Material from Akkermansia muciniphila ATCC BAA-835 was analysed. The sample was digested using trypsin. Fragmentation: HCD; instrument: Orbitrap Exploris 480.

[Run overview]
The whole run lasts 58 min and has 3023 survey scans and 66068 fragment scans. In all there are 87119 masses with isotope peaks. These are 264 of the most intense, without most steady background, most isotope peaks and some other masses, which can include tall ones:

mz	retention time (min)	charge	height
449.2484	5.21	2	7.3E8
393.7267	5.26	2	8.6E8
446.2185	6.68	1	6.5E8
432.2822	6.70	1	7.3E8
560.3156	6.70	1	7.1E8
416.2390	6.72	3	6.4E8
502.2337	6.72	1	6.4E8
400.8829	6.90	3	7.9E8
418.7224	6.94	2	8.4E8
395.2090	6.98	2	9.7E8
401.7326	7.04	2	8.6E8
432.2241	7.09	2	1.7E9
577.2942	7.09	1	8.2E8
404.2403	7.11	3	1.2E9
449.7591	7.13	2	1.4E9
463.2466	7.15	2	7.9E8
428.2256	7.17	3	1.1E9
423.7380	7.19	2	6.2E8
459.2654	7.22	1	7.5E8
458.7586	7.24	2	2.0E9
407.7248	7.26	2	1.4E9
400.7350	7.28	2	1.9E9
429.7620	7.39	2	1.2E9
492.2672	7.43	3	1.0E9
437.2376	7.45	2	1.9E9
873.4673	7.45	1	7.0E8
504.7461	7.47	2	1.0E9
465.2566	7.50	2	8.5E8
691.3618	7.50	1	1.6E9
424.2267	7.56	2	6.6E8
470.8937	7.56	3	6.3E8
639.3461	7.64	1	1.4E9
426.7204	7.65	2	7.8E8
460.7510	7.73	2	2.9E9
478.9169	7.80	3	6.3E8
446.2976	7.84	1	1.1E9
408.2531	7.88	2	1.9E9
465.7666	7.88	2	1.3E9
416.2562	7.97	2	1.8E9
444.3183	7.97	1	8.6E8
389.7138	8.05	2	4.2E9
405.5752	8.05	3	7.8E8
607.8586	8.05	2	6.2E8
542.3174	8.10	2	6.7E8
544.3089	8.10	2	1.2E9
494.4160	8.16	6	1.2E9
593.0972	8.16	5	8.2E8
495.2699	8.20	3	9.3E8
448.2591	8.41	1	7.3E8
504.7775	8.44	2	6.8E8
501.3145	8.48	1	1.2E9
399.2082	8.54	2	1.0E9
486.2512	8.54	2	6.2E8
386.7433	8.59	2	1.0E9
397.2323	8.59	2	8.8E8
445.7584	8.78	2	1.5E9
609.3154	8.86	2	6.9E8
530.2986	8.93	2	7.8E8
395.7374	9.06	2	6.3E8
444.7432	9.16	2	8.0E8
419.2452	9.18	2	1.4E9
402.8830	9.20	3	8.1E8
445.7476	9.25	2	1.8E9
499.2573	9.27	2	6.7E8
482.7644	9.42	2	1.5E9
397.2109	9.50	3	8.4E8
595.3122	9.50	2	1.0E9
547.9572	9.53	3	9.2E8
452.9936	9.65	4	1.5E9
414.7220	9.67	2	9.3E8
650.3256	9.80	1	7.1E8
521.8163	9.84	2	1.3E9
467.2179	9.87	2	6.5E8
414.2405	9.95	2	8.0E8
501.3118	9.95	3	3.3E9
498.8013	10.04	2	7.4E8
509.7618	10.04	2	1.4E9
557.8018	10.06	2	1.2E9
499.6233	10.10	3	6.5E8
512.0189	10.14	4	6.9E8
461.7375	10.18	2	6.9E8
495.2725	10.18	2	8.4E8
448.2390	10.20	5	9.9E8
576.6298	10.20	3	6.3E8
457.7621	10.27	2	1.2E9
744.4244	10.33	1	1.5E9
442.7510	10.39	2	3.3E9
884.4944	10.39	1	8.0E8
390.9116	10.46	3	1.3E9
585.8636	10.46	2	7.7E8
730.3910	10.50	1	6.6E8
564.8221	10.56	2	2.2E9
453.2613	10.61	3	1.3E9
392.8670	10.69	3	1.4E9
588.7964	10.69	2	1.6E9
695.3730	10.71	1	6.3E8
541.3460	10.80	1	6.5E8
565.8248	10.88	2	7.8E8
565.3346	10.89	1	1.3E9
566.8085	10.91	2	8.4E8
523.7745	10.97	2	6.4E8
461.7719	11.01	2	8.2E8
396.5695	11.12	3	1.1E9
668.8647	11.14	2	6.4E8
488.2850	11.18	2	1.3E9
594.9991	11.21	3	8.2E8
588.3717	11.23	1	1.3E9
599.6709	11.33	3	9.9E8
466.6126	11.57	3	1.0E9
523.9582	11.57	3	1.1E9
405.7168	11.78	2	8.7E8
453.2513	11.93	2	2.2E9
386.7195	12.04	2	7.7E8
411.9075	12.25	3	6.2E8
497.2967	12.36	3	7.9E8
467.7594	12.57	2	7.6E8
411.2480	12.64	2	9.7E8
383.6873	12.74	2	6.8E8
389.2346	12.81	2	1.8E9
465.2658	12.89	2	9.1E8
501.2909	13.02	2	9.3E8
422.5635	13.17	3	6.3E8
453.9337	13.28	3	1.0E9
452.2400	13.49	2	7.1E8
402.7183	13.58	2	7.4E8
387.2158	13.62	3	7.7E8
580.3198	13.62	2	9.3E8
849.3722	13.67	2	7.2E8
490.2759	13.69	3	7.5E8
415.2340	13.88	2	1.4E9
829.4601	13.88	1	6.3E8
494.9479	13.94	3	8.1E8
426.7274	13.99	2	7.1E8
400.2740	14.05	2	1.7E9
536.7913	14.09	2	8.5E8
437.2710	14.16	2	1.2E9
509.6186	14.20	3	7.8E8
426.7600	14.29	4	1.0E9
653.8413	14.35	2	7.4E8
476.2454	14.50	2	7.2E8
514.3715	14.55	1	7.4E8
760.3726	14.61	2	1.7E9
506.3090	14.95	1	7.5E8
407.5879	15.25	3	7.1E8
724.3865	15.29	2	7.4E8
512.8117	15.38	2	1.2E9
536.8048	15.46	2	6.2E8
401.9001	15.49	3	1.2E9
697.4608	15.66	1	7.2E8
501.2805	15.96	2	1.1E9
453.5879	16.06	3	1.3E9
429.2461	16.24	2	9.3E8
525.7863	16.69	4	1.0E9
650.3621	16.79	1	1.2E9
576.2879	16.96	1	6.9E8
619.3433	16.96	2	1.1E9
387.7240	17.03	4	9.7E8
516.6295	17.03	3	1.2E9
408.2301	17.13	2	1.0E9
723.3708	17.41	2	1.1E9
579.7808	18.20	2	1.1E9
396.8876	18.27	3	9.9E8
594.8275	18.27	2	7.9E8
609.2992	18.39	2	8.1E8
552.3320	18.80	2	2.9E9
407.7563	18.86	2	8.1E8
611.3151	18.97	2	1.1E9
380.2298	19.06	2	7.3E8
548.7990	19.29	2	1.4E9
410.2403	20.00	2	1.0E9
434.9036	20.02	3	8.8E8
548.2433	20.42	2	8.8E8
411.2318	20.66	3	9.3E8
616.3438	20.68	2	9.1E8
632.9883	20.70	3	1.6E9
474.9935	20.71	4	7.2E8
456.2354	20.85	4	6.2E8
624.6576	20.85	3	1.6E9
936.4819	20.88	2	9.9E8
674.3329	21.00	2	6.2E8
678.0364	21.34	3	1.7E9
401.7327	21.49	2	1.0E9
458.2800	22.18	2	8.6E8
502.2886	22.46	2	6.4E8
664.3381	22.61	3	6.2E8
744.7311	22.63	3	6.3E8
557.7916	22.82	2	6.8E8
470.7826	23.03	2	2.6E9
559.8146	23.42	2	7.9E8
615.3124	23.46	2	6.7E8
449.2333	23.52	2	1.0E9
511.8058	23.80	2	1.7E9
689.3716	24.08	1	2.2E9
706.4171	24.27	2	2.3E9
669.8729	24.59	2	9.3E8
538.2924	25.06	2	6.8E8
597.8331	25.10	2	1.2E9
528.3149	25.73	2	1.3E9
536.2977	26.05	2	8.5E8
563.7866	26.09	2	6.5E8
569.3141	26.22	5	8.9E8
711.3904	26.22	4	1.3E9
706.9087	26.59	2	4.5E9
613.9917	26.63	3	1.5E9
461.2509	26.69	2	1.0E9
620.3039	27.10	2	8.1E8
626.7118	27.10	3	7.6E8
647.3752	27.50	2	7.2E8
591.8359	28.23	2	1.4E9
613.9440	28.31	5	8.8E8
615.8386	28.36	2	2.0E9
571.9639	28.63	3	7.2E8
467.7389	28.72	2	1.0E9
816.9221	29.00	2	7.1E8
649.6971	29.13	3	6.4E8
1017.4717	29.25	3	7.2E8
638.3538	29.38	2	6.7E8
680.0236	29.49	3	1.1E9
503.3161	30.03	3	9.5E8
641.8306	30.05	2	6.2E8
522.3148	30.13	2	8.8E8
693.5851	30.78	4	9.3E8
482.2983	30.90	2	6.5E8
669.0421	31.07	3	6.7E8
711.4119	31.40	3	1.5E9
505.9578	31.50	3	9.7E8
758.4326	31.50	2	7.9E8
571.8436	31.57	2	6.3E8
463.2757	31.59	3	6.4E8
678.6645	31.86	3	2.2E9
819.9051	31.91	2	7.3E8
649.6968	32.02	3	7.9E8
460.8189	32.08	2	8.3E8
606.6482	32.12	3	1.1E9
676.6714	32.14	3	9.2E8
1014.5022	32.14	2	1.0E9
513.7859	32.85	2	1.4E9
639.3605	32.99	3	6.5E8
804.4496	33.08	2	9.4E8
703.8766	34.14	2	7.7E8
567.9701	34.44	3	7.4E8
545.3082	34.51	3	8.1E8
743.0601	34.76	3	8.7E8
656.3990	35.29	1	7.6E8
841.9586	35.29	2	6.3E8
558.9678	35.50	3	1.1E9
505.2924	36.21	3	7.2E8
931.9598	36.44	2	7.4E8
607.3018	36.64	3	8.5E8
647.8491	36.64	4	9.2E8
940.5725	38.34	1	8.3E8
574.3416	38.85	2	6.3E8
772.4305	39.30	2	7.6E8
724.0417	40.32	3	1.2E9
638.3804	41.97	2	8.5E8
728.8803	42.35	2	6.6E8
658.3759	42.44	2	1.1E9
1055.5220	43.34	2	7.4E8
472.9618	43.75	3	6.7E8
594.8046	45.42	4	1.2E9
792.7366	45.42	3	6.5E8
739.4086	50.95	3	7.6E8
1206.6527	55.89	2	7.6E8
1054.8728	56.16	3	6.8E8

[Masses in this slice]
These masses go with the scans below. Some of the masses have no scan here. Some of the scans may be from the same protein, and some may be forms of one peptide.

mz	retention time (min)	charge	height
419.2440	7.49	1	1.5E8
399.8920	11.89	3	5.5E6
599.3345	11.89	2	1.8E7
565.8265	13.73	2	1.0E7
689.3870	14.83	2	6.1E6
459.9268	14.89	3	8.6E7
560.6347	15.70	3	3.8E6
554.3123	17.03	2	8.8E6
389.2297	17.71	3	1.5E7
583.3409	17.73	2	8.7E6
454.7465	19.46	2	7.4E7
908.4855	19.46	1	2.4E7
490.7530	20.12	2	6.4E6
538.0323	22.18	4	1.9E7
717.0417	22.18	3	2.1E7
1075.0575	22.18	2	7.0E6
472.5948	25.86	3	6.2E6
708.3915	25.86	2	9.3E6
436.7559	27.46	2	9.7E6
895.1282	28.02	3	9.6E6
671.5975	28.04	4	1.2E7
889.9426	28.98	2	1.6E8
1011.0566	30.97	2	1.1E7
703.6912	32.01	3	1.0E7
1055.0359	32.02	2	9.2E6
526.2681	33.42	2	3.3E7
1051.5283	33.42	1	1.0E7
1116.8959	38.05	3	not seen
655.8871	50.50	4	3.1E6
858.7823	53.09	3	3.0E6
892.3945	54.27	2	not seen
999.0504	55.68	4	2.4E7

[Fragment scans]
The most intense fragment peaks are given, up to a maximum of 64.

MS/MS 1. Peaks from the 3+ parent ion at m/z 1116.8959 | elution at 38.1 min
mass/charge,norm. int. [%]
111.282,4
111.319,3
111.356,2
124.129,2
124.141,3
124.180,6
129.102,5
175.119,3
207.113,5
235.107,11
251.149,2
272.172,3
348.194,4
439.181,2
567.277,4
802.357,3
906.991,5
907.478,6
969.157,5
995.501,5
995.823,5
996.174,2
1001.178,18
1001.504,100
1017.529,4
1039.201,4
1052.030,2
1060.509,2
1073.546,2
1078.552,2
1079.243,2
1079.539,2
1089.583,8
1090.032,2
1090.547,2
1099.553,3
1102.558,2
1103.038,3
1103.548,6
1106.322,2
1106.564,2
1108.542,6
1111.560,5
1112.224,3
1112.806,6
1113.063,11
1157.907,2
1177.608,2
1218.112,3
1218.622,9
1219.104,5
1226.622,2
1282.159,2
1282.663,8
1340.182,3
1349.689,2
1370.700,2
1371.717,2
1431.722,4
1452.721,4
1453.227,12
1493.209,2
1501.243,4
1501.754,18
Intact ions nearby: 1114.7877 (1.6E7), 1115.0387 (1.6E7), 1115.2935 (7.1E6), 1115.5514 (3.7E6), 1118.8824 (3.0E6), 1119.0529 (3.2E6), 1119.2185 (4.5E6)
Annotated peaks: y1+ at 175.119 | y17++ at 906.991 | y23++ at 1218.112 | y24++ at 1282.159 | y27++ at 1452.721 | y28++ at 1501.243 | b2+ at 235.107 | b3+ at 348.194 | b26-NH3++ at 1349.689 | a2+ at 207.113 | y23++ isotope at 1218.622 | y27++ isotope at 1453.227
Proposed peptides:
1. SFLPPEDKGTVFCDIQLAPGATLGRTEQAMR, 60%
From: Transporter, hydrophobe/amphiphile efflux-1 (HAE1) family (Amuc_2030, B2UP69), if the peptide is right

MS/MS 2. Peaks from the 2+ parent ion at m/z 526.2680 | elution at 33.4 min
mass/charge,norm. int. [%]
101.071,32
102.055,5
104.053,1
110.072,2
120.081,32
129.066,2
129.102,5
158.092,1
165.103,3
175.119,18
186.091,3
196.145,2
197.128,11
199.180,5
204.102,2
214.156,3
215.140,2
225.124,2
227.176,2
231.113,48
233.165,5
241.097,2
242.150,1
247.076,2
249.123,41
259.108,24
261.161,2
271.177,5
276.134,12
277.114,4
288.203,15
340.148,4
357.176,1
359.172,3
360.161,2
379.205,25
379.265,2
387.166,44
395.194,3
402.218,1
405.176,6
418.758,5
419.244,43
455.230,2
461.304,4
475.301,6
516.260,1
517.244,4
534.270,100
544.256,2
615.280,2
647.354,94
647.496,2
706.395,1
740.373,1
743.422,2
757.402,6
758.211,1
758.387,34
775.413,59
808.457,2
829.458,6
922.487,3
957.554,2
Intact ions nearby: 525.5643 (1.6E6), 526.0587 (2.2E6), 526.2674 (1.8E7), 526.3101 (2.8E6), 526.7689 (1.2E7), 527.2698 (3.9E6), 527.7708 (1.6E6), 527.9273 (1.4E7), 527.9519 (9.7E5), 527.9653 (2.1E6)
Annotated peaks: y1+ at 175.119 | y2+ at 288.203 | y3+ at 419.244 | y4+ at 534.270 | y5+ at 647.354 | y6+ at 775.413 | y7+ at 922.487 | b3+ at 405.176 | y1-NH3+ at 158.092 | y2-NH3+ at 271.177 | y3-NH3+ at 402.218 | y4-H2O+ at 516.260 | y4-NH3+ at 517.244 | y6-H2O+ at 757.402 | y6-NH3+ at 758.387 | y6-H2O++ at 379.205 | b2-H2O+ at 259.108 | b3-H2O+ at 387.166 | b5-H2O+ at 615.280 | a1+ at 102.055 | a2+ at 249.123 | QI-CO internal at 214.156 | QI internal at 242.150 | DM internal at 247.076 | FQ internal at 276.134 | QID internal at 357.176 | IDM internal at 360.161 | Q immonium at 101.071 | M immonium at 104.053 | F immonium at 120.081
Proposed peptides:
1. EFQIDMLR, 99%
From: NADH-quinone oxidoreductase subunit I (nuoI, B2ULY5)

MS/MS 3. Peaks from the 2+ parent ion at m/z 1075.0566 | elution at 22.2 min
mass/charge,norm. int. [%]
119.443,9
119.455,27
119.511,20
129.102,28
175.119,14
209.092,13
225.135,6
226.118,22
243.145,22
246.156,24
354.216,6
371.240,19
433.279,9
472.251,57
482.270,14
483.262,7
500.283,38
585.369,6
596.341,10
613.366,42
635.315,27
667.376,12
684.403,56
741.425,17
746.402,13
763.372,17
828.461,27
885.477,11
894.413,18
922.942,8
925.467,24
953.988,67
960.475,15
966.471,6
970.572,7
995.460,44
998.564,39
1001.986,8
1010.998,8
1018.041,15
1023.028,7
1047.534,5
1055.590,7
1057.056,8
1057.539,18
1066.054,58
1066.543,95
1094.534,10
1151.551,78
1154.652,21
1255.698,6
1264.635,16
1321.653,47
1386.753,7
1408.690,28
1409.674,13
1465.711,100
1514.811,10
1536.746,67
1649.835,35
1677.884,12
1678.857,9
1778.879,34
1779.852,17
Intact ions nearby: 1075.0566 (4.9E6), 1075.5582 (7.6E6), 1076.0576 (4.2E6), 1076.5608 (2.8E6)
Annotated peaks: y1+ at 175.119 | y2+ at 246.156 | y4+ at 472.251 | y5+ at 635.315 | y6+ at 763.372 | y7+ at 894.413 | y8+ at 995.460 | y9+ at 1094.534 | y10+ at 1151.551 | y11+ at 1264.635 | y12+ at 1321.653 | y13+ at 1408.690 | y14+ at 1465.711 | y15+ at 1536.746 | y16+ at 1649.835 | y17+ at 1778.879 | y18++ at 953.988 | y19++ at 1018.041 | b2+ at 243.145 | b3+ at 371.240 | b4+ at 500.283 | b5+ at 613.366 | b6+ at 684.403 | b7+ at 741.425 | b8+ at 828.461 | b9+ at 885.477 | b10+ at 998.564 | b11+ at 1055.590 | b12+ at 1154.652 | b13+ at 1255.698 | b14+ at 1386.753 | b15+ at 1514.811 | b2-H2O+ at 225.135 | b2-NH3+ at 226.118 | b3-NH3+ at 354.216 | b4-H2O+ at 482.270 | b5-NH3+ at 596.341 | b6-NH3+ at 667.376 | a5+ at 585.369 | a10+ at 970.572 | parent-H2O++ at 1066.054 | parent-NH3++ at 1066.543
Proposed peptides:
1. NKKELAGSGIGVTMQYPEAR, 99%
From: NADH-quinone oxidoreductase subunit I (nuoI, B2ULY5)

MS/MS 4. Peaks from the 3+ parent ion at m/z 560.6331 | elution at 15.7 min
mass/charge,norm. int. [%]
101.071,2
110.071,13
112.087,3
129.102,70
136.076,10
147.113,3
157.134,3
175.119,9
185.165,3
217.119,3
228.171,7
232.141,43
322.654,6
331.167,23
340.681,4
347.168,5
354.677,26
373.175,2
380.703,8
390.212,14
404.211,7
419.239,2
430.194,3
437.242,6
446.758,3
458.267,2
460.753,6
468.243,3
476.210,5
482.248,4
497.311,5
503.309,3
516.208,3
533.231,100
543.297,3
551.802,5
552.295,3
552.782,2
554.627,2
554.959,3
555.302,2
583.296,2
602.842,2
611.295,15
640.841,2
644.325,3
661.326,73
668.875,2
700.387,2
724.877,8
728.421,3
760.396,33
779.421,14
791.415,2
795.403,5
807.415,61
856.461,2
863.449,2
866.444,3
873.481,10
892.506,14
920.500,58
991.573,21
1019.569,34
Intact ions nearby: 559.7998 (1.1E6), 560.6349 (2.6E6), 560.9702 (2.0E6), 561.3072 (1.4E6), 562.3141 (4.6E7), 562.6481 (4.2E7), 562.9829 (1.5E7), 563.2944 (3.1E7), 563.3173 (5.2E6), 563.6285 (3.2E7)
Annotated peaks: y1+ at 175.119 | y2+ at 232.141 | y3+ at 347.168 | y4+ at 476.210 | y5+ at 533.231 | y6+ at 661.326 | y6++ at 331.167 | y7+ at 760.396 | y7++ at 380.703 | y8+ at 873.481 | y8++ at 437.242 | b5+ at 611.295 | b6++ at 354.677 | b7+ at 807.415 | b7++ at 404.211 | b8+ at 920.500 | b8++ at 460.753 | b9+ at 1019.569 | b11++ at 602.842 | b13++ at 724.877 | y5-NH3+ at 516.208 | y6-NH3++ at 322.654 | y8-NH3+ at 856.461 | y13-NH3++ at 668.875 | a5+ at 583.296 | a7+ at 779.421 | a8+ at 892.506 | a9+ at 991.573 | parent-H2O+++ at 554.627 | parent-NH3+++ at 554.959 | VK internal at 228.171 | KGED internal at 430.194 | R-NH3 immonium at 112.087 | Y immonium at 136.076
Proposed peptides:
1. YYRGAPVLVKGEDGR, 99%
From: NADH-quinone oxidoreductase subunit I (nuoI, B2ULY5)

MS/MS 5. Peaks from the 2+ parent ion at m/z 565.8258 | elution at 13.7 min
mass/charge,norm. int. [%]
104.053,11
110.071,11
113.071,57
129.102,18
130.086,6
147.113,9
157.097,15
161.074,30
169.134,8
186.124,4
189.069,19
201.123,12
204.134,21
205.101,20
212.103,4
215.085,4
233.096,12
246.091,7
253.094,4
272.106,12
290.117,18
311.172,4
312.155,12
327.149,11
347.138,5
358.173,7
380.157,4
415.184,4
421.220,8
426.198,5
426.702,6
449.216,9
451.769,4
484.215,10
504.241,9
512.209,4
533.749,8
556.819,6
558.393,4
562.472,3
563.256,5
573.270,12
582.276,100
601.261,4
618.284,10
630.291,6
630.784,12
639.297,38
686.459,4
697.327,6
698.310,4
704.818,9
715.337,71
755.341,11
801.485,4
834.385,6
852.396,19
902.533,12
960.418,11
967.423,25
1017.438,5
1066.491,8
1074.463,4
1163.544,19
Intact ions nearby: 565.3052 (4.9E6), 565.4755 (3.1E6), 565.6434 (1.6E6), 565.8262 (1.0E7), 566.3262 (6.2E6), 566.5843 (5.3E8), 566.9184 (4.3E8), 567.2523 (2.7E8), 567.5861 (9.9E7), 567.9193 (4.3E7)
Annotated peaks: y1+ at 147.113 | y5+ at 558.393 | y6+ at 686.459 | y7+ at 801.485 | y8+ at 902.533 | y8++ at 451.769 | y1-H2O+ at 129.102 | y1-NH3+ at 130.086 | b3-H2O+ at 312.155 | a2+ at 201.123 | parent-H2O++ at 556.819
Proposed peptides:
1. EVTDQGIKIK, 90%
From: Transporter, hydrophobe/amphiphile efflux-1 (HAE1) family (Amuc_2030, B2UP69)
Likely also present: GMTMNPVDHPNGGGEGK (3+, m/z 566.58): b2+ at 189.069 | y2+ at 204.134 | b3+ at 290.117 | y6+ at 504.241 | y7+ at 618.284 | y8+ at 715.337 | y9+ at 852.396 | y10+ at 967.423 | y11+ at 1066.491 | y12+ at 1163.544

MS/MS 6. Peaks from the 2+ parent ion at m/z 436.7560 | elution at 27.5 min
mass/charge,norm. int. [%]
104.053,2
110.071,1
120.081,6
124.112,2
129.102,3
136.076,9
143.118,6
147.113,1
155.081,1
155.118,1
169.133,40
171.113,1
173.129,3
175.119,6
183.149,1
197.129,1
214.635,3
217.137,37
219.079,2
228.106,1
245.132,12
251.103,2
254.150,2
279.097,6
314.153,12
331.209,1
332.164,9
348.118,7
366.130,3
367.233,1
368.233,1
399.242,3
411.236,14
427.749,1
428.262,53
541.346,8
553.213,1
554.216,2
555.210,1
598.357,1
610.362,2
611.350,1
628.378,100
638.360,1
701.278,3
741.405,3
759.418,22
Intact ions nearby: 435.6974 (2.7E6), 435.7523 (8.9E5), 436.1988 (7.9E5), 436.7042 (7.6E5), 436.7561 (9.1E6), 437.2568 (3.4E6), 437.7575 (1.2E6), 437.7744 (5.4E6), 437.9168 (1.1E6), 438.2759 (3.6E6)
Annotated peaks: y1+ at 175.119 | y3+ at 331.209 | y4+ at 428.262 | y4++ at 214.635 | y5+ at 541.346 | y6+ at 628.378 | y7+ at 759.418 | b2+ at 245.132 | b3+ at 332.164 | y4-NH3+ at 411.236 | y6-H2O+ at 610.362 | y6-NH3+ at 611.350 | y7-H2O+ at 741.405 | b3-H2O+ at 314.153 | a2+ at 217.137 | parent-H2O++ at 427.749 | PG internal at 155.081 | MS internal at 219.079 | PGV internal at 254.150 | IPGV internal at 367.233 | M immonium at 104.053
Proposed peptides:
1. LMSIPGVR, 99%
From: Transporter, hydrophobe/amphiphile efflux-1 (HAE1) family (Amuc_2030, B2UP69)

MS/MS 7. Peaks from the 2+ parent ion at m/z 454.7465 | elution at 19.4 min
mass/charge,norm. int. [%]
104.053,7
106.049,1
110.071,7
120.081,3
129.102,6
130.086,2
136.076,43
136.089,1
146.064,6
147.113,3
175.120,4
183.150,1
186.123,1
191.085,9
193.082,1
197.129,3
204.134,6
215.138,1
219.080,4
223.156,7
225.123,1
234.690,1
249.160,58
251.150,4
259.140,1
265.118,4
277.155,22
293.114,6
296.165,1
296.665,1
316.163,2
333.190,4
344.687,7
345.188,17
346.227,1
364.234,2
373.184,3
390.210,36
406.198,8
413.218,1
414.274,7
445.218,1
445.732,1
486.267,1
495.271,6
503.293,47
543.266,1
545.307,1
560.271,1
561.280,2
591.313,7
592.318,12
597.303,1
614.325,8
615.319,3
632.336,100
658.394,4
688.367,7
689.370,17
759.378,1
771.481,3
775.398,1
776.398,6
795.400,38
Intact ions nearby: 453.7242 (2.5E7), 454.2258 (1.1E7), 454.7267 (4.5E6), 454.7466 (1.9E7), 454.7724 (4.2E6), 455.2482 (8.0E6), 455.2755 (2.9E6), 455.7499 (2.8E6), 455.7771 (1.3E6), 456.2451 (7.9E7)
Annotated peaks: y1+ at 175.120 | y3+ at 333.190 | y4+ at 390.210 | y5+ at 503.293 | y6+ at 632.336 | y7+ at 795.400 | b2+ at 277.155 | b3+ at 406.198 | y3-NH3+ at 316.163 | y4-NH3+ at 373.184 | y5-NH3+ at 486.267 | y6-H2O+ at 614.325 | b6-H2O+ at 615.319 | a2+ at 249.160 | YE-CO internal at 265.118 | YE internal at 293.114 | Y immonium at 136.076
Proposed peptides:
1. LYELGGTR, 99%
From: NADH-quinone oxidoreductase subunit I (nuoI, B2ULY5)
Likely also present: HILMPIGK (2+, m/z 454.77): y1+ at 147.113 | y2+ at 204.134 | b2+ at 251.150 | b3+ at 364.234 | y4+ at 414.274 | y6+ at 658.394 | y7+ at 771.481

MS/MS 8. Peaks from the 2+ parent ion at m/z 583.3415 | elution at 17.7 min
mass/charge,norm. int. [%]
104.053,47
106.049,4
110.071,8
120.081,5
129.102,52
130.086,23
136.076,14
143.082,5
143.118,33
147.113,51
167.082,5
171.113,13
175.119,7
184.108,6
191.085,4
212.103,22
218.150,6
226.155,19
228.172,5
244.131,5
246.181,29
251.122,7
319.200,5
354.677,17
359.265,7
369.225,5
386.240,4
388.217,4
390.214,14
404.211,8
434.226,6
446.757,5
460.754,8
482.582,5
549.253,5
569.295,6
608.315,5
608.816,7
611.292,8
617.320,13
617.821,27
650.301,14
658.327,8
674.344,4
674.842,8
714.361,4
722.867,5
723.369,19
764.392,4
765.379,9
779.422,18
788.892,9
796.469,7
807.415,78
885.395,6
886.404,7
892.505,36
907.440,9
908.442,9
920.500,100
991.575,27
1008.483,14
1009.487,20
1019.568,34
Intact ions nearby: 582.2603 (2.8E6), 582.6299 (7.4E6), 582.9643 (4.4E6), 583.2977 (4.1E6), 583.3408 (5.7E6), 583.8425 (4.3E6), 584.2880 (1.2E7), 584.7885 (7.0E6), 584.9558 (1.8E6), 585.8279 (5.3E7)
Compared with scan 4, this peptide measures about 514.21 Da lighter. The peaks in common include that scan's b5+, b6++, b7+, b7++, b8+, b8++ and b9+. Shifted by that mass: that scan's y6+ to 147.113 (y1+ here), y7+ to 246.181 (y2+ here), y8+ to 359.265 (y3+ here).
Annotated peaks: y1+ at 147.113 | y2+ at 246.181 | y3+ at 359.265 | b5+ at 611.292 | b6++ at 354.677 | b7+ at 807.415 | b7++ at 404.211 | b8+ at 920.500 | b8++ at 460.754 | b9+ at 1019.568 | y1-H2O+ at 129.102 | y1-NH3+ at 130.086 | y2-H2O+ at 228.172 | a7+ at 779.422 | a8+ at 892.505 | a9+ at 991.575 | Y immonium at 136.076
Proposed peptides:
1. YYRGAPVLVK, 99%
From: NADH-quinone oxidoreductase subunit I (nuoI, B2ULY5)
Likely also present: GLMPNPKTGTVTDDTAK (3+, m/z 582.63): b2+ at 171.113 | y2+ at 218.150 | y3+ at 319.200 | y4+ at 434.226 | y5+ at 549.253 | y6+ at 650.301 | y9+ at 907.440 | y10+ at 1008.483

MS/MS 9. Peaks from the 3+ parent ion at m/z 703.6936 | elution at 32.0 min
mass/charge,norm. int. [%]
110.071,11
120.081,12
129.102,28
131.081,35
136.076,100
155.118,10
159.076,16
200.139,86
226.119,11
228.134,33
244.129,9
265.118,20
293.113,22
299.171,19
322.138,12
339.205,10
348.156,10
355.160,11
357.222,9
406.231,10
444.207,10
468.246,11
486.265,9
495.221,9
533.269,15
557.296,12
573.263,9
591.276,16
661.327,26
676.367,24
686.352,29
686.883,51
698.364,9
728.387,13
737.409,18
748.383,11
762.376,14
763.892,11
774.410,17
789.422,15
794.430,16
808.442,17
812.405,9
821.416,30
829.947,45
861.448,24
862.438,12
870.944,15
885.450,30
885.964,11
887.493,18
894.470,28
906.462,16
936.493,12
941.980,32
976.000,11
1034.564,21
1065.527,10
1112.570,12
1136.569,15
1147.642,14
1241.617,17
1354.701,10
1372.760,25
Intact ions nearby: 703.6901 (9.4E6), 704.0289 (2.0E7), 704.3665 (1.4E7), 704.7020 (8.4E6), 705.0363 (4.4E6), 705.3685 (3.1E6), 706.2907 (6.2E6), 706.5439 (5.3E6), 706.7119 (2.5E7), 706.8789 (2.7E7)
Annotated peaks: y6+ at 774.410 | y7+ at 887.493 | y8+ at 1034.564 | y9+ at 1147.642 | y11+ at 1372.760 | y11++ at 686.883 | y12++ at 737.409 | y13++ at 794.430 | y14++ at 829.947 | y15++ at 894.470 | y16++ at 976.000 | b2+ at 159.076 | b3+ at 322.138 | y1-H2O+ at 129.102 | a2+ at 131.081 | PQL internal at 339.205 | F immonium at 120.081 | Y immonium at 136.076
Proposed peptides:
1. SAYEANTPQLFLNIDREK, 98%
From: Transporter, hydrophobe/amphiphile efflux-1 (HAE1) family (Amuc_2030, B2UP69)

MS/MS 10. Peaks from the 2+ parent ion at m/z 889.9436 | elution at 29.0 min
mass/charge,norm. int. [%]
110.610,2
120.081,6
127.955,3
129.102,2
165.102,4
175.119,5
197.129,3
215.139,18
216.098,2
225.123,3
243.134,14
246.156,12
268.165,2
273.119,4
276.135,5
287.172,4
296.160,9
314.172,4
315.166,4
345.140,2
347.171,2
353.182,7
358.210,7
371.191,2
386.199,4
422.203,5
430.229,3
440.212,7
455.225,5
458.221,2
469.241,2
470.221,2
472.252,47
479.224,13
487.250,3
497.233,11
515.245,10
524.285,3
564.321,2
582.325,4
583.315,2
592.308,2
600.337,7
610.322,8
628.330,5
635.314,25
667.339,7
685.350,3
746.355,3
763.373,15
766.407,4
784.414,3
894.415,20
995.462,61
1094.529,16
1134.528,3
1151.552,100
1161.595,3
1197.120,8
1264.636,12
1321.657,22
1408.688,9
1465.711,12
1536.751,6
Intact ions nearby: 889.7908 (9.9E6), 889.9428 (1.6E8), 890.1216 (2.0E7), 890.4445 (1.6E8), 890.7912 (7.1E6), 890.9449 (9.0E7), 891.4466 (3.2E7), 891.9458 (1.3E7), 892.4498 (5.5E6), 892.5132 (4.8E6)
Against scan 3, this peptide measures about 370.23 Da lighter. Shared peaks include that scan's y8+, y9+, y10+, y11+, y12+, y13+, y14+ and y15+. Moved by the same mass: scan 3's b5+ to 243.134 (b2+ here), b6+ to 314.172 (b3+ here), b7+ to 371.191 (b4+ here), b9+ to 515.245 (b6+ here), b10+ to 628.330 (b7+ here).
Annotated peaks: y1+ at 175.119 | y2+ at 246.156 | y4+ at 472.252 | y5+ at 635.314 | y6+ at 763.373 | y7+ at 894.415 | y8+ at 995.462 | y9+ at 1094.529 | y10+ at 1151.552 | y11+ at 1264.636 | y12+ at 1321.657 | y13+ at 1408.688 | y14+ at 1465.711 | y15+ at 1536.751 | b2+ at 243.134 | b3+ at 314.172 | b4+ at 371.191 | b5+ at 458.221 | b6+ at 515.245 | b7+ at 628.330 | b8+ at 685.350 | b9+ at 784.414 | y4-NH3+ at 455.225 | y10-NH3+ at 1134.528 | b2-H2O+ at 225.123 | b3-H2O+ at 296.160 | b4-H2O+ at 353.182 | b5-H2O+ at 440.212 | b6-H2O+ at 497.233 | b7-H2O+ at 610.322 | b8-H2O+ at 667.339 | b9-H2O+ at 766.407 | a2+ at 215.139 | a5+ at 430.229 | a6+ at 487.250 | a7+ at 600.337 | AGS internal at 216.098 | AGSG internal at 273.119 | GSGI internal at 315.166
Proposed peptides:
1. ELAGSGIGVTMQYPEAR, 99%
From: NADH-quinone oxidoreductase subunit I (nuoI, B2ULY5)

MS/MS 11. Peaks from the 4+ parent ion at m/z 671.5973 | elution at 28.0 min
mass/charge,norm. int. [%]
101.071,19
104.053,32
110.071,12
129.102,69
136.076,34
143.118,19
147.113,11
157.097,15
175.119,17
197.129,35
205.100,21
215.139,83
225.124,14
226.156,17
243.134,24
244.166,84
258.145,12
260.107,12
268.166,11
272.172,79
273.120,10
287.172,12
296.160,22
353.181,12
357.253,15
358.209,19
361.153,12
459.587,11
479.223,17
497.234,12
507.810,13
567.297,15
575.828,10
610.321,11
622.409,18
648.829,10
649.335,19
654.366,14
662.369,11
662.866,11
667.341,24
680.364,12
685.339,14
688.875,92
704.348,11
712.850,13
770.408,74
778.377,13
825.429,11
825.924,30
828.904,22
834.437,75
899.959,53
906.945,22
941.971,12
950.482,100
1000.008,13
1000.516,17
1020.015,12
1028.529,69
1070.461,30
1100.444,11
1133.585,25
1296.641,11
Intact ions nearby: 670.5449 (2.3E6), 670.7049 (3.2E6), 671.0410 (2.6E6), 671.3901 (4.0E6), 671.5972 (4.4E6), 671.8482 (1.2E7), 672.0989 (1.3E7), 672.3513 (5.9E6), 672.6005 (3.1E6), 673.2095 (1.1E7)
Annotated peaks: y1+ at 147.113 | y2+ at 244.166 | y3+ at 357.253 | y5+ at 622.409 | y9++ at 575.828 | y11++ at 688.875 | y11+++ at 459.587 | y12++ at 770.408 | y13++ at 834.437 | y14++ at 899.959 | y15++ at 950.482 | y16++ at 1000.008 | y17++ at 1028.529 | b2+ at 243.134 | y1-H2O+ at 129.102 | y2-H2O+ at 226.156 | y11-NH3++ at 680.364 | y13-H2O++ at 825.429 | y13-NH3++ at 825.924 | y15-NH3++ at 941.971 | y17-NH3++ at 1020.015 | b2-H2O+ at 225.124 | b3-H2O+ at 296.160 | b4-H2O+ at 353.181 | b6-H2O+ at 497.234 | b7-H2O+ at 610.321 | a2+ at 215.139 | parent-NH3++++ at 667.341 | GV internal at 157.097 | SGI internal at 258.145 | MQ internal at 260.107 | AGSG internal at 273.120 | TMQ internal at 361.153 | Q immonium at 101.071 | M immonium at 104.053 | H immonium at 110.071 | Y immonium at 136.076 | y16++ isotope at 1000.516
Proposed peptides:
1. ELAGSGIGVTMQYPEARWDKHLPK, 99%
From: NADH-quinone oxidoreductase subunit I (nuoI, B2ULY5)

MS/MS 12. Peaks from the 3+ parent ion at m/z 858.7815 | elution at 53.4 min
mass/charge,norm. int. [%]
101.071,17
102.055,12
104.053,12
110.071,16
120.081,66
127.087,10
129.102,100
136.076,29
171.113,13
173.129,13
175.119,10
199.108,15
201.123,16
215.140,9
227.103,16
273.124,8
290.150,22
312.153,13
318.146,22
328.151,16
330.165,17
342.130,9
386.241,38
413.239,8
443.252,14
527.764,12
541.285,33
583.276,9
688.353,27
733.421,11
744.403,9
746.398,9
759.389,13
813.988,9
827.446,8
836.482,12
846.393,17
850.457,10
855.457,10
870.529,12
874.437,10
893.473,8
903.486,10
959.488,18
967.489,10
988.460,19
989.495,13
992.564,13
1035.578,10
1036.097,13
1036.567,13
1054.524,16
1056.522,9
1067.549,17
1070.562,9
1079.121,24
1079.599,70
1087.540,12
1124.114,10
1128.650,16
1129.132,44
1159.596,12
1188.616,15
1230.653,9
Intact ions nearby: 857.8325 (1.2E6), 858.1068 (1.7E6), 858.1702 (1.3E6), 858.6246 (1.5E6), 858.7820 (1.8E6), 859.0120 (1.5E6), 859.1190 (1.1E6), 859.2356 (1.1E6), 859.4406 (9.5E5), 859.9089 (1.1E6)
Annotated peaks: y4+ at 386.241 | y8+ at 846.393 | y9+ at 959.488 | y11+ at 1159.596 | y12+ at 1230.653 | y14++ at 744.403 | y18++ at 967.489 | y20++ at 1067.549 | y22++ at 1188.616 | b2+ at 199.108 | b3+ at 328.151 | b10+ at 1087.540 | y1-H2O+ at 129.102 | y2-NH3+ at 201.123 | a2+ at 171.113 | ELS internal at 330.165 | ELSL internal at 443.252 | E immonium at 102.055 | M immonium at 104.053
Proposed peptides:
1. TPELSLDSIMQ[Deamidated]KASILCDEIPAAK, 80%
2. TPELSLDSIMQKASILCDEIPAAK as its M+1 isotope, 5%
From: Transporter, hydrophobe/amphiphile efflux-1 (HAE1) family (Amuc_2030, B2UP69)

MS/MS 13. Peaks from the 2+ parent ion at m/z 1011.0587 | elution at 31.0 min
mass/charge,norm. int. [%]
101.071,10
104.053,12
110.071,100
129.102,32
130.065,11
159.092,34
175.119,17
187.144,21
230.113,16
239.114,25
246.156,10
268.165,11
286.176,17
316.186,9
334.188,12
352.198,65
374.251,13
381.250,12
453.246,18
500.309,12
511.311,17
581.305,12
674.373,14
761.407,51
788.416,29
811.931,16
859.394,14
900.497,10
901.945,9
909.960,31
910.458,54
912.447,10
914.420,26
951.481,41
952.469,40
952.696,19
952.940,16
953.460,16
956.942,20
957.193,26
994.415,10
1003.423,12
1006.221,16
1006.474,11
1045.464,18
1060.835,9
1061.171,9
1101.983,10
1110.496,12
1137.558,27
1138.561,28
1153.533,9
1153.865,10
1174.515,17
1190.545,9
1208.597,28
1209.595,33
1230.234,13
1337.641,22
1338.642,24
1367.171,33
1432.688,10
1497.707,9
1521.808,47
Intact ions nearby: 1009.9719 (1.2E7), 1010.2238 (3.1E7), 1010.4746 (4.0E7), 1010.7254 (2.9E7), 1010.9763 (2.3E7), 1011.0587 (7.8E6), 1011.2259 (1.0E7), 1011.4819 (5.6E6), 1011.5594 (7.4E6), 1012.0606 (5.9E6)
Annotated peaks: y8+ at 900.497 | y14+ at 1521.808 | y14++ at 761.407 | y15++ at 811.931 | b3+ at 286.176 | b5+ at 500.309 | y1-H2O+ at 129.102 | b3-H2O+ at 268.165 | b4-H2O+ at 381.250 | Q immonium at 101.071 | W immonium at 159.092
Proposed peptides:
1. AITITPGPIQEGPWGKVEK, 60%
From: NADH-quinone oxidoreductase subunit I (nuoI, B2ULY5), if the peptide is right
Likely also present: TLHTQYDWEMPEWVRMDPQQKEAWYNYHKAR (4+, m/z 1009.97): y1+ at 175.119 | y2+ at 246.156 | b3+ at 352.198 | y3+ at 374.251 | b4+ at 453.246 | y4+ at 511.311 | b5+ at 581.305 | y5+ at 674.373 | y6+ at 788.416 | b7+ at 859.394 | y7+ at 951.481 | y8+ at 1137.558 | b9+ at 1174.515 | y9+ at 1208.597 | y10+ at 1337.641

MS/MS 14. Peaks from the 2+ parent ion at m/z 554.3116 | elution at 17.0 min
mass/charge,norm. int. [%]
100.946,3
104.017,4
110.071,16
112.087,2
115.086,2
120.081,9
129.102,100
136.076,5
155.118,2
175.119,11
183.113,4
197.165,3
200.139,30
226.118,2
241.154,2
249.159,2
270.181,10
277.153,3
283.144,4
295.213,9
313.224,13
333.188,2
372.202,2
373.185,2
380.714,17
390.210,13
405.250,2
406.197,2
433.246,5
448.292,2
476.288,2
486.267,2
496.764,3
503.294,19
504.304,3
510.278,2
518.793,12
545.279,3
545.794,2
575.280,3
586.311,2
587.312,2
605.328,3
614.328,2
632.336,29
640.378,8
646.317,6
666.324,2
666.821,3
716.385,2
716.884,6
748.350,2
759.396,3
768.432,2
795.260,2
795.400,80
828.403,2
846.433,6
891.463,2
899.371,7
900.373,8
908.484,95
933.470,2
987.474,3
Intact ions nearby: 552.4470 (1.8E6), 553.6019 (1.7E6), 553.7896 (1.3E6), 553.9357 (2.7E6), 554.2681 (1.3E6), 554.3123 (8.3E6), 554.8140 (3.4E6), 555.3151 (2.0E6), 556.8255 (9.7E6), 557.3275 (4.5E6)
Relative to scan 7, the neutral mass is about 199.13 Da heavier. Recurring here: that scan's y1+, y3+, y4+, y5+, y6+ and y7+. Shifted by that mass: scan 7's b2+ to 476.288 (b4+ here), b3+ to 605.328 (b5+ here).
Annotated peaks: y1+ at 175.119 | y3+ at 333.188 | y4+ at 390.210 | y5+ at 503.294 | y6+ at 632.336 | y7+ at 795.400 | y8+ at 908.484 | y9++ at 518.793 | b2+ at 200.139 | b3+ at 313.224 | b4+ at 476.288 | b5+ at 605.328 | y4-H2O+ at 372.202 | y4-NH3+ at 373.185 | y5-NH3+ at 486.267 | y6-H2O+ at 614.328 | y8-NH3+ at 891.463 | y9-NH3++ at 510.278 | b2-NH3+ at 183.113 | b3-H2O+ at 295.213 | a4+ at 448.292 | parent-NH3++ at 545.794 | LY-CO internal at 249.159 | LY internal at 277.153 | KLY internal at 405.250 | LYE internal at 406.197 | R-NH3 immonium at 112.087 | Y immonium at 136.076
Proposed peptides:
1. AKLYELGGTR, 99%
From: NADH-quinone oxidoreductase subunit I (nuoI, B2ULY5)

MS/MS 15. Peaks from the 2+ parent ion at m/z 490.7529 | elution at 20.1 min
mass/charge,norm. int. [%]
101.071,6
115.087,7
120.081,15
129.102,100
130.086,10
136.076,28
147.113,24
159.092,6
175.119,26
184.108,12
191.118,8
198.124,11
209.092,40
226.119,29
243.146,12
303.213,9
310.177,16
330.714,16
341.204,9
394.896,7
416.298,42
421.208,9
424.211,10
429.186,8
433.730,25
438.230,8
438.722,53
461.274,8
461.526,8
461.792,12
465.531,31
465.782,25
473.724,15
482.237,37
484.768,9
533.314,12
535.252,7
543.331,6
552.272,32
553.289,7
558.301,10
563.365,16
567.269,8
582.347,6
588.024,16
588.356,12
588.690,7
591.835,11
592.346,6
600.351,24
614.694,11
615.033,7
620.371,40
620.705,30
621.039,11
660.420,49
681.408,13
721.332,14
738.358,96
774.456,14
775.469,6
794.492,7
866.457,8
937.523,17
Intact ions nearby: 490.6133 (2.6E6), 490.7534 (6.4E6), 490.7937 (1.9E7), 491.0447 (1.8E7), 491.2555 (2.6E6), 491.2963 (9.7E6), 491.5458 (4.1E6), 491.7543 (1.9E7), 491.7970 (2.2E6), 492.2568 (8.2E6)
Annotated peaks: y1+ at 147.113 | y2+ at 310.177 | y5+ at 738.358 | y6+ at 866.457 | y6++ at 433.730 | b2+ at 243.146 | y1-H2O+ at 129.102 | y1-NH3+ at 130.086 | y3-NH3+ at 421.208 | y4-NH3+ at 535.252 | y5-NH3+ at 721.332 | b2-NH3+ at 226.119 | parent-NH3++ at 482.237 | WNQ internal at 429.186 | Q immonium at 101.071 | Y immonium at 136.076 | W immonium at 159.092
Proposed peptides:
1. NKWNQYK, 99%
From: NADH-quinone oxidoreductase subunit I (nuoI, B2ULY5)

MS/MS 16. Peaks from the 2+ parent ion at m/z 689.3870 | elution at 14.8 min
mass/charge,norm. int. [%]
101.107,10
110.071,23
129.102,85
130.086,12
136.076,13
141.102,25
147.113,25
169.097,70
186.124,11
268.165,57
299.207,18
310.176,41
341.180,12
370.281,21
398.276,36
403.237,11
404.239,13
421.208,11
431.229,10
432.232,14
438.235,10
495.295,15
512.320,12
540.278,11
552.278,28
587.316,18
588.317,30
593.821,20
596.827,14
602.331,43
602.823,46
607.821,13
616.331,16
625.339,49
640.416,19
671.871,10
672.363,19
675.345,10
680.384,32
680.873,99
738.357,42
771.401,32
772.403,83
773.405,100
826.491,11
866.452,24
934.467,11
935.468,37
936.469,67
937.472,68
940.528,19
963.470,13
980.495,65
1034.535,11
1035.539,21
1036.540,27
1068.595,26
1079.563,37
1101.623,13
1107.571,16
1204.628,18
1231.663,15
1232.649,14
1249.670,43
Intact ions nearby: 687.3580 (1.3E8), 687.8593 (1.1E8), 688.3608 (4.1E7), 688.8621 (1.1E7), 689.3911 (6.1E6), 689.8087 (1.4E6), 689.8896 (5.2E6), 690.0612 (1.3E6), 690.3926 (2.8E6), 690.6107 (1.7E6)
Against scan 15, the neutral mass is about 397.27 Da heavier. The peaks in common include scan 15's y1+, y2+, y5+ and y6+. Shifted by that mass: scan 15's b2+ to 640.416 (b6+ here).
Annotated peaks: y1+ at 147.113 | y2+ at 310.176 | y3+ at 438.235 | y4+ at 552.278 | y5+ at 738.357 | y6+ at 866.452 | y7+ at 980.495 | y8+ at 1079.563 | y9++ at 596.827 | y10+ at 1249.670 | y10++ at 625.339 | b2+ at 186.124 | b3+ at 299.207 | b4+ at 398.276 | b5+ at 512.320 | b6+ at 640.416 | b7+ at 826.491 | b8+ at 940.528 | b9+ at 1068.595 | b10+ at 1231.663 | b10++ at 616.331 | y1-H2O+ at 129.102 | y1-NH3+ at 130.086 | y3-NH3+ at 421.208 | y7-NH3+ at 963.470 | y9-NH3++ at 588.317 | y10-NH3+ at 1232.649 | b2-NH3+ at 169.097 | b5-NH3+ at 495.295 | b10-NH3++ at 607.821 | a1+ at 101.107 | a4+ at 370.281 | parent-H2O++ at 680.384 | parent-NH3++ at 680.873 | Y immonium at 136.076
Proposed peptides:
1. KGLVNKWNQYK, 99%
From: NADH-quinone oxidoreductase subunit I (nuoI, B2ULY5)

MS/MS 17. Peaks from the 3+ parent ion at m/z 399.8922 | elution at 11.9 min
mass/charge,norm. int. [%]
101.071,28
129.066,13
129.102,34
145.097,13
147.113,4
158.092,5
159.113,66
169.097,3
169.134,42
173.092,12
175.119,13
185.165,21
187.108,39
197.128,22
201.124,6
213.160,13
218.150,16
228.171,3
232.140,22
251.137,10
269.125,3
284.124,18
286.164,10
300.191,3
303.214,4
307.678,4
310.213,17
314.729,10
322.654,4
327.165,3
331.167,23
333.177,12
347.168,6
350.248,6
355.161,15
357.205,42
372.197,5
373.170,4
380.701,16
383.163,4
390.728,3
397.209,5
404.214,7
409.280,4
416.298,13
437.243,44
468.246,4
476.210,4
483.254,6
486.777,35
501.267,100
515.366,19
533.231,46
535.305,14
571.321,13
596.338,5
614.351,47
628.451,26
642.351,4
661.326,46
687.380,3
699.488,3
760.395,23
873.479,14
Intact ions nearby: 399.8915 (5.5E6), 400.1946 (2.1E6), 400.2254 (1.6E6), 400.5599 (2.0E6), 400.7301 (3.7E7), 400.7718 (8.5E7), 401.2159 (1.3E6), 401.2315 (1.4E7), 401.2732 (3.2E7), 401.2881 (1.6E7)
Against scan 4, this peptide measures about 482.22 Da lighter. Recurring here: scan 4's y4+, y5+, y6+, y6++, y7+, y7++, y8+ and y8++.
Annotated peaks: y1+ at 175.119 | y2+ at 232.140 | y3+ at 347.168 | y4+ at 476.210 | y5+ at 533.231 | y6+ at 661.326 | y6++ at 331.167 | y7+ at 760.395 | y7++ at 380.701 | y8+ at 873.479 | y8++ at 437.243 | y9++ at 486.777 | y10++ at 535.305 | y10+++ at 357.205 | b2+ at 129.066 | y1-NH3+ at 158.092 | y6-NH3++ at 322.654 | a2+ at 101.071 | PVL internal at 310.213 | PVLV internal at 409.280
Proposed peptides:
1. GAPVLVKGEDGR, 99%
From: NADH-quinone oxidoreductase subunit I (nuoI, B2ULY5)
Likely also present: SVIPADAK (2+, m/z 400.73): y1+ at 147.113 | b2+ at 187.108 | y2+ at 218.150 | b3+ at 300.191 | y3+ at 333.177 | y4+ at 404.214 | y5+ at 501.267 | y6+ at 614.351

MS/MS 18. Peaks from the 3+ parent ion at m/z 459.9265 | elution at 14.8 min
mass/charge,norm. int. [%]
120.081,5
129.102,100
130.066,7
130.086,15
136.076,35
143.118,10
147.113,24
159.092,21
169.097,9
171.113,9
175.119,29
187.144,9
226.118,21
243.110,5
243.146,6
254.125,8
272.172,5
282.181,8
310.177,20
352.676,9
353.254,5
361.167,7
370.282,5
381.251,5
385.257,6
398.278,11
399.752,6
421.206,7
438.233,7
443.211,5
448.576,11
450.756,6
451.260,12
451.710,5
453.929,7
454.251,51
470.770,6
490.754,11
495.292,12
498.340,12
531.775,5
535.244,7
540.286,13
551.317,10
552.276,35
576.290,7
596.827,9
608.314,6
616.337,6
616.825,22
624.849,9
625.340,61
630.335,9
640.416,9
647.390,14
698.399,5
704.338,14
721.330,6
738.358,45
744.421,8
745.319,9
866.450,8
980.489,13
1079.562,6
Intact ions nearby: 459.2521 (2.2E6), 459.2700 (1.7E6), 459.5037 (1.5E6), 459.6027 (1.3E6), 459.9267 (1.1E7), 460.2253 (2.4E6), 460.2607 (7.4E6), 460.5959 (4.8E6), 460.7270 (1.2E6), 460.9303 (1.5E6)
The same neutral mass as scan 16, in a different charge state and at about the same time. The peaks in common include scan 16's y3+, y4+, y5+, y6+, y7+, y8+, y9++ and y10++.
Annotated peaks: y1+ at 147.113 | y2+ at 310.177 | y3+ at 438.233 | y4+ at 552.276 | y5+ at 738.358 | y6+ at 866.450 | y7+ at 980.489 | y7++ at 490.754 | y8+ at 1079.562 | y8++ at 540.286 | y9++ at 596.827 | y10++ at 625.340 | b4+ at 398.278 | b6+ at 640.416 | b8++ at 470.770 | b10++ at 616.337 | y1-H2O+ at 129.102 | y1-NH3+ at 130.086 | y3-NH3+ at 421.206 | y4-NH3+ at 535.244 | y5-NH3+ at 721.330 | y5-NH3++ at 361.167 | y8-NH3++ at 531.775 | y10-NH3++ at 616.825 | b2-NH3+ at 169.097 | b3-NH3+ at 282.181 | b4-NH3+ at 381.251 | b5-NH3+ at 495.292 | a4+ at 370.282 | parent-H2O+++ at 453.929 | parent-NH3+++ at 454.251 | GL-CO internal at 143.118 | GL internal at 171.113 | NQ internal at 243.110 | NK internal at 243.146 | Y immonium at 136.076 | W immonium at 159.092
Proposed peptides:
1. KGLVNKWNQYK, 99%
From: NADH-quinone oxidoreductase subunit I (nuoI, B2ULY5)

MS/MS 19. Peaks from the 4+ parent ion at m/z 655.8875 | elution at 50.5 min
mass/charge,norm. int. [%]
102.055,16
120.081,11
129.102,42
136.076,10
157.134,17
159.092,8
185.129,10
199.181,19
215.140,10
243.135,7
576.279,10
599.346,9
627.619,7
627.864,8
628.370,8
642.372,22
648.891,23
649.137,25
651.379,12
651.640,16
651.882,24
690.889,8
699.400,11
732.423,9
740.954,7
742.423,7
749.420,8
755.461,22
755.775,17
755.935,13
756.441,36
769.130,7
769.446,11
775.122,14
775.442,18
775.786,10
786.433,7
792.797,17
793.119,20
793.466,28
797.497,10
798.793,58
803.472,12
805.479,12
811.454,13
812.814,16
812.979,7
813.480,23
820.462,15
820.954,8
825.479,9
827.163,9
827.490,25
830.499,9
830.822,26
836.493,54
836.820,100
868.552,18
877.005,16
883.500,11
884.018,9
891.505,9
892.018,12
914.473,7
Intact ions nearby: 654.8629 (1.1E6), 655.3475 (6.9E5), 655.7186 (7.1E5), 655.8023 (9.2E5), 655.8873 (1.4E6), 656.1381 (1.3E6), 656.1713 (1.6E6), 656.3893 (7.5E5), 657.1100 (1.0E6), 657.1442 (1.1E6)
Annotated peaks: no ion series assigned
Proposed peptides: not identified

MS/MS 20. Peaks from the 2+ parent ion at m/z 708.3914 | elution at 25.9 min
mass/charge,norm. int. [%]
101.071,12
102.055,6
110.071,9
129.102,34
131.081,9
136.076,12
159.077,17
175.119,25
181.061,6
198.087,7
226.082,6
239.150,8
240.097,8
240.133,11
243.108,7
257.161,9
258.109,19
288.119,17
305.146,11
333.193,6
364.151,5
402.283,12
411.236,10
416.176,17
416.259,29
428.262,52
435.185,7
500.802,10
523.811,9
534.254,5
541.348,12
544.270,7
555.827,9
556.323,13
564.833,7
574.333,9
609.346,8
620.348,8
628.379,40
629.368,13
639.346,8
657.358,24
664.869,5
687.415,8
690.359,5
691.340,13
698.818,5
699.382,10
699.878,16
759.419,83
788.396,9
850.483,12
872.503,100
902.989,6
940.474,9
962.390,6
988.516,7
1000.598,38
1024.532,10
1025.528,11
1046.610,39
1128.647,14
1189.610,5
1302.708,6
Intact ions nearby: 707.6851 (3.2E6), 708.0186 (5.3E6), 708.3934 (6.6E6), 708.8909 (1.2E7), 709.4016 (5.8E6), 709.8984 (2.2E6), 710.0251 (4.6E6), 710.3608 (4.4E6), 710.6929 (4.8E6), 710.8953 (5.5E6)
Compared with scan 6, the neutral mass is about 543.27 Da heavier. The peaks in common include that scan's y1+, y4+, y5+, y6+ and y7+. Moved by the same mass: that scan's b2+ to 788.396 (b7+ here).
Annotated peaks: y1+ at 175.119 | y4+ at 428.262 | y5+ at 541.348 | y6+ at 628.379 | y7+ at 759.419 | y8+ at 872.503 | y9+ at 1000.598 | y9++ at 500.802 | y10+ at 1128.647 | y10++ at 564.833 | y12++ at 664.869 | b2+ at 159.077 | b3+ at 288.119 | b4+ at 416.176 | b5+ at 544.270 | b6+ at 657.358 | b7+ at 788.396 | b9+ at 988.516 | y2-NH3+ at 257.161 | y4-NH3+ at 411.236 | y10-H2O++ at 555.827 | y10-NH3++ at 556.323 | y11-H2O++ at 620.348 | b6-H2O+ at 639.346 | a2+ at 131.081 | parent-H2O++ at 699.382 | parent-NH3++ at 699.878 | EQ-H2O internal at 240.097 | EQ internal at 258.109 | Q immonium at 101.071 | E immonium at 102.055
Proposed peptides:
1. SAEQKLMSIPGVR, 99%
From: Transporter, hydrophobe/amphiphile efflux-1 (HAE1) family (Amuc_2030, B2UP69)

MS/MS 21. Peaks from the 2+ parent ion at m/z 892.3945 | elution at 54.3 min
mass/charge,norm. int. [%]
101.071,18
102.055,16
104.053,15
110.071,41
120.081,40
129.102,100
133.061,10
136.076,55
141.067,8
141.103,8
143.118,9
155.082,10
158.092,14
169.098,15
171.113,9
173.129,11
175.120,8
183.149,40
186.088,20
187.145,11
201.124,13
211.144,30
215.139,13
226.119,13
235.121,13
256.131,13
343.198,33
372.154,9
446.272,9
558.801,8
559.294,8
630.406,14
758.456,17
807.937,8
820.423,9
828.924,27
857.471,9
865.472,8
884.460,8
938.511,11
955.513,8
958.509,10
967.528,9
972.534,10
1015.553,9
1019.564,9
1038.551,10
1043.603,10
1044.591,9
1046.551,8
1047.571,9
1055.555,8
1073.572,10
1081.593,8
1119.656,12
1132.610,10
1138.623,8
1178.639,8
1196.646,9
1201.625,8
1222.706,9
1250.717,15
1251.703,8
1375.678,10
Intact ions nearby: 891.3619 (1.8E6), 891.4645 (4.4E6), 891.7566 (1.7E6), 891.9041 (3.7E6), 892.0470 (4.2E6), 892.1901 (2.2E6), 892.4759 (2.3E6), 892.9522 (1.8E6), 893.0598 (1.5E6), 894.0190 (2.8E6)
Annotated peaks: no ion series assigned
Proposed peptides: no peptide assigned

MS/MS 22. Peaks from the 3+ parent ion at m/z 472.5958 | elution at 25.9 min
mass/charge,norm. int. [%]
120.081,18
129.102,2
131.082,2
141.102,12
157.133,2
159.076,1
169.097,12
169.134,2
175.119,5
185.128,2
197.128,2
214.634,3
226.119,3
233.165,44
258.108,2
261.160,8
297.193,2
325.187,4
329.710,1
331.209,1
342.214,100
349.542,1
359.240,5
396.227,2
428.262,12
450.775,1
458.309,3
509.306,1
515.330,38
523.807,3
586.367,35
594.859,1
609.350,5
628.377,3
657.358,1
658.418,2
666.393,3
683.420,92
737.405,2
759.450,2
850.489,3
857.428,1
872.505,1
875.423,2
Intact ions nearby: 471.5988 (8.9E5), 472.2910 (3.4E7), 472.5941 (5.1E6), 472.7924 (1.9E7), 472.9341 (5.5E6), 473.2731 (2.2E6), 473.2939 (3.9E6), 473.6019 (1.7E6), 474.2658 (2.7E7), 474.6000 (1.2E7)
Same neutral mass as scan 20, at another charge and at about the same time. The peaks in common include scan 20's b2+, b6+, y1+, y4+, y6+ and y8+.
Annotated peaks: y1+ at 175.119 | y3+ at 331.209 | y4+ at 428.262 | y4++ at 214.634 | y6+ at 628.377 | y8+ at 872.505 | b2+ at 159.076 | b6+ at 657.358 | b8+ at 875.423 | a2+ at 131.082
Proposed peptides:
1. SAEQKLMSIPGVR, 90%
From: Transporter, hydrophobe/amphiphile efflux-1 (HAE1) family (Amuc_2030, B2UP69)
Likely also present: FIPAGVAIR (2+, m/z 472.29): b2+ at 261.160 | y3+ at 359.240 | y4+ at 458.309 | y5+ at 515.330 | y6+ at 586.367 | y7+ at 683.420

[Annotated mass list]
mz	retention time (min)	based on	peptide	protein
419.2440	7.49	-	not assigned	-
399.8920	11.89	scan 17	GAPVLVKGEDGR	nuoI
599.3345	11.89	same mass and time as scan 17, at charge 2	GAPVLVKGEDGR	nuoI
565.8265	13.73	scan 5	EVTDQGIKIK	Transporter, hydrophobe/amphiphile efflux-1 (HAE1) family (B2UP69)
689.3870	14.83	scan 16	KGLVNKWNQYK	nuoI
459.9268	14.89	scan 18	KGLVNKWNQYK	nuoI
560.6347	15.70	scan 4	YYRGAPVLVKGEDGR	nuoI
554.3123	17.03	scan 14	AKLYELGGTR	nuoI
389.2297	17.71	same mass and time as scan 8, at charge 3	YYRGAPVLVK	nuoI
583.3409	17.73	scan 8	YYRGAPVLVK	nuoI
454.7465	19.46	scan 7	LYELGGTR	nuoI
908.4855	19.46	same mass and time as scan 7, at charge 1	LYELGGTR	nuoI
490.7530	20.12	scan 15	NKWNQYK	nuoI
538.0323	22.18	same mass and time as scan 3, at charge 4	NKKELAGSGIGVTMQYPEAR	nuoI
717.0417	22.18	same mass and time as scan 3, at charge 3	NKKELAGSGIGVTMQYPEAR	nuoI
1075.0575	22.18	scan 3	NKKELAGSGIGVTMQYPEAR	nuoI
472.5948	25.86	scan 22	SAEQKLMSIPGVR	Transporter, hydrophobe/amphiphile efflux-1 (HAE1) family (B2UP69)
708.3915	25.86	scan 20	SAEQKLMSIPGVR	Transporter, hydrophobe/amphiphile efflux-1 (HAE1) family (B2UP69)
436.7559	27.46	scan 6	LMSIPGVR	Transporter, hydrophobe/amphiphile efflux-1 (HAE1) family (B2UP69)
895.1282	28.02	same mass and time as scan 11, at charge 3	ELAGSGIGVTMQYPEARWDKHLPK	nuoI
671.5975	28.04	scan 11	ELAGSGIGVTMQYPEARWDKHLPK	nuoI
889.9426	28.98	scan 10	ELAGSGIGVTMQYPEAR	nuoI
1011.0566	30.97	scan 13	AITITPGPIQEGPWGKVEK (uncertain)	nuoI, if the peptide is right
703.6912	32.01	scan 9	SAYEANTPQLFLNIDREK	Transporter, hydrophobe/amphiphile efflux-1 (HAE1) family (B2UP69)
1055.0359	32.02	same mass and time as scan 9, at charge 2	SAYEANTPQLFLNIDREK	Transporter, hydrophobe/amphiphile efflux-1 (HAE1) family (B2UP69)
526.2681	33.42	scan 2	EFQIDMLR	nuoI
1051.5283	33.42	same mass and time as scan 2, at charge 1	EFQIDMLR	nuoI
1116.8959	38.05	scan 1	SFLPPEDKGTVFCDIQLAPGATLGRTEQAMR (uncertain)	Transporter, hydrophobe/amphiphile efflux-1 (HAE1) family (B2UP69), if the peptide is right
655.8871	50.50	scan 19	not assigned	-
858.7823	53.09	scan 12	TPELSLDSIMQ[Deamidated]KASILCDEIPAAK (uncertain)	Transporter, hydrophobe/amphiphile efflux-1 (HAE1) family (B2UP69)
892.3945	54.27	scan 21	not assigned	-
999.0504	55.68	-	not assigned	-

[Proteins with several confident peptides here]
- Scans 2, 3, 4, 7, 8, 10, 11, 14, 15, 16, 17 and 18: 11 peptides of NADH-quinone oxidoreductase subunit I (nuoI, B2ULY5). These scans cover residues 43-84, 123-130 and 167-187 of its 187 residues. Scan 13 may belong here too.
- Scans 5, 6, 9, 12, 20 and 22: 5 peptides of Transporter, hydrophobe/amphiphile efflux-1 (HAE1) family (Amuc_2030, B2UP69). These scans cover residues 122-131, 588-600, 633-656 and 711-728 of its 1035 residues. Scan 1 may belong here too.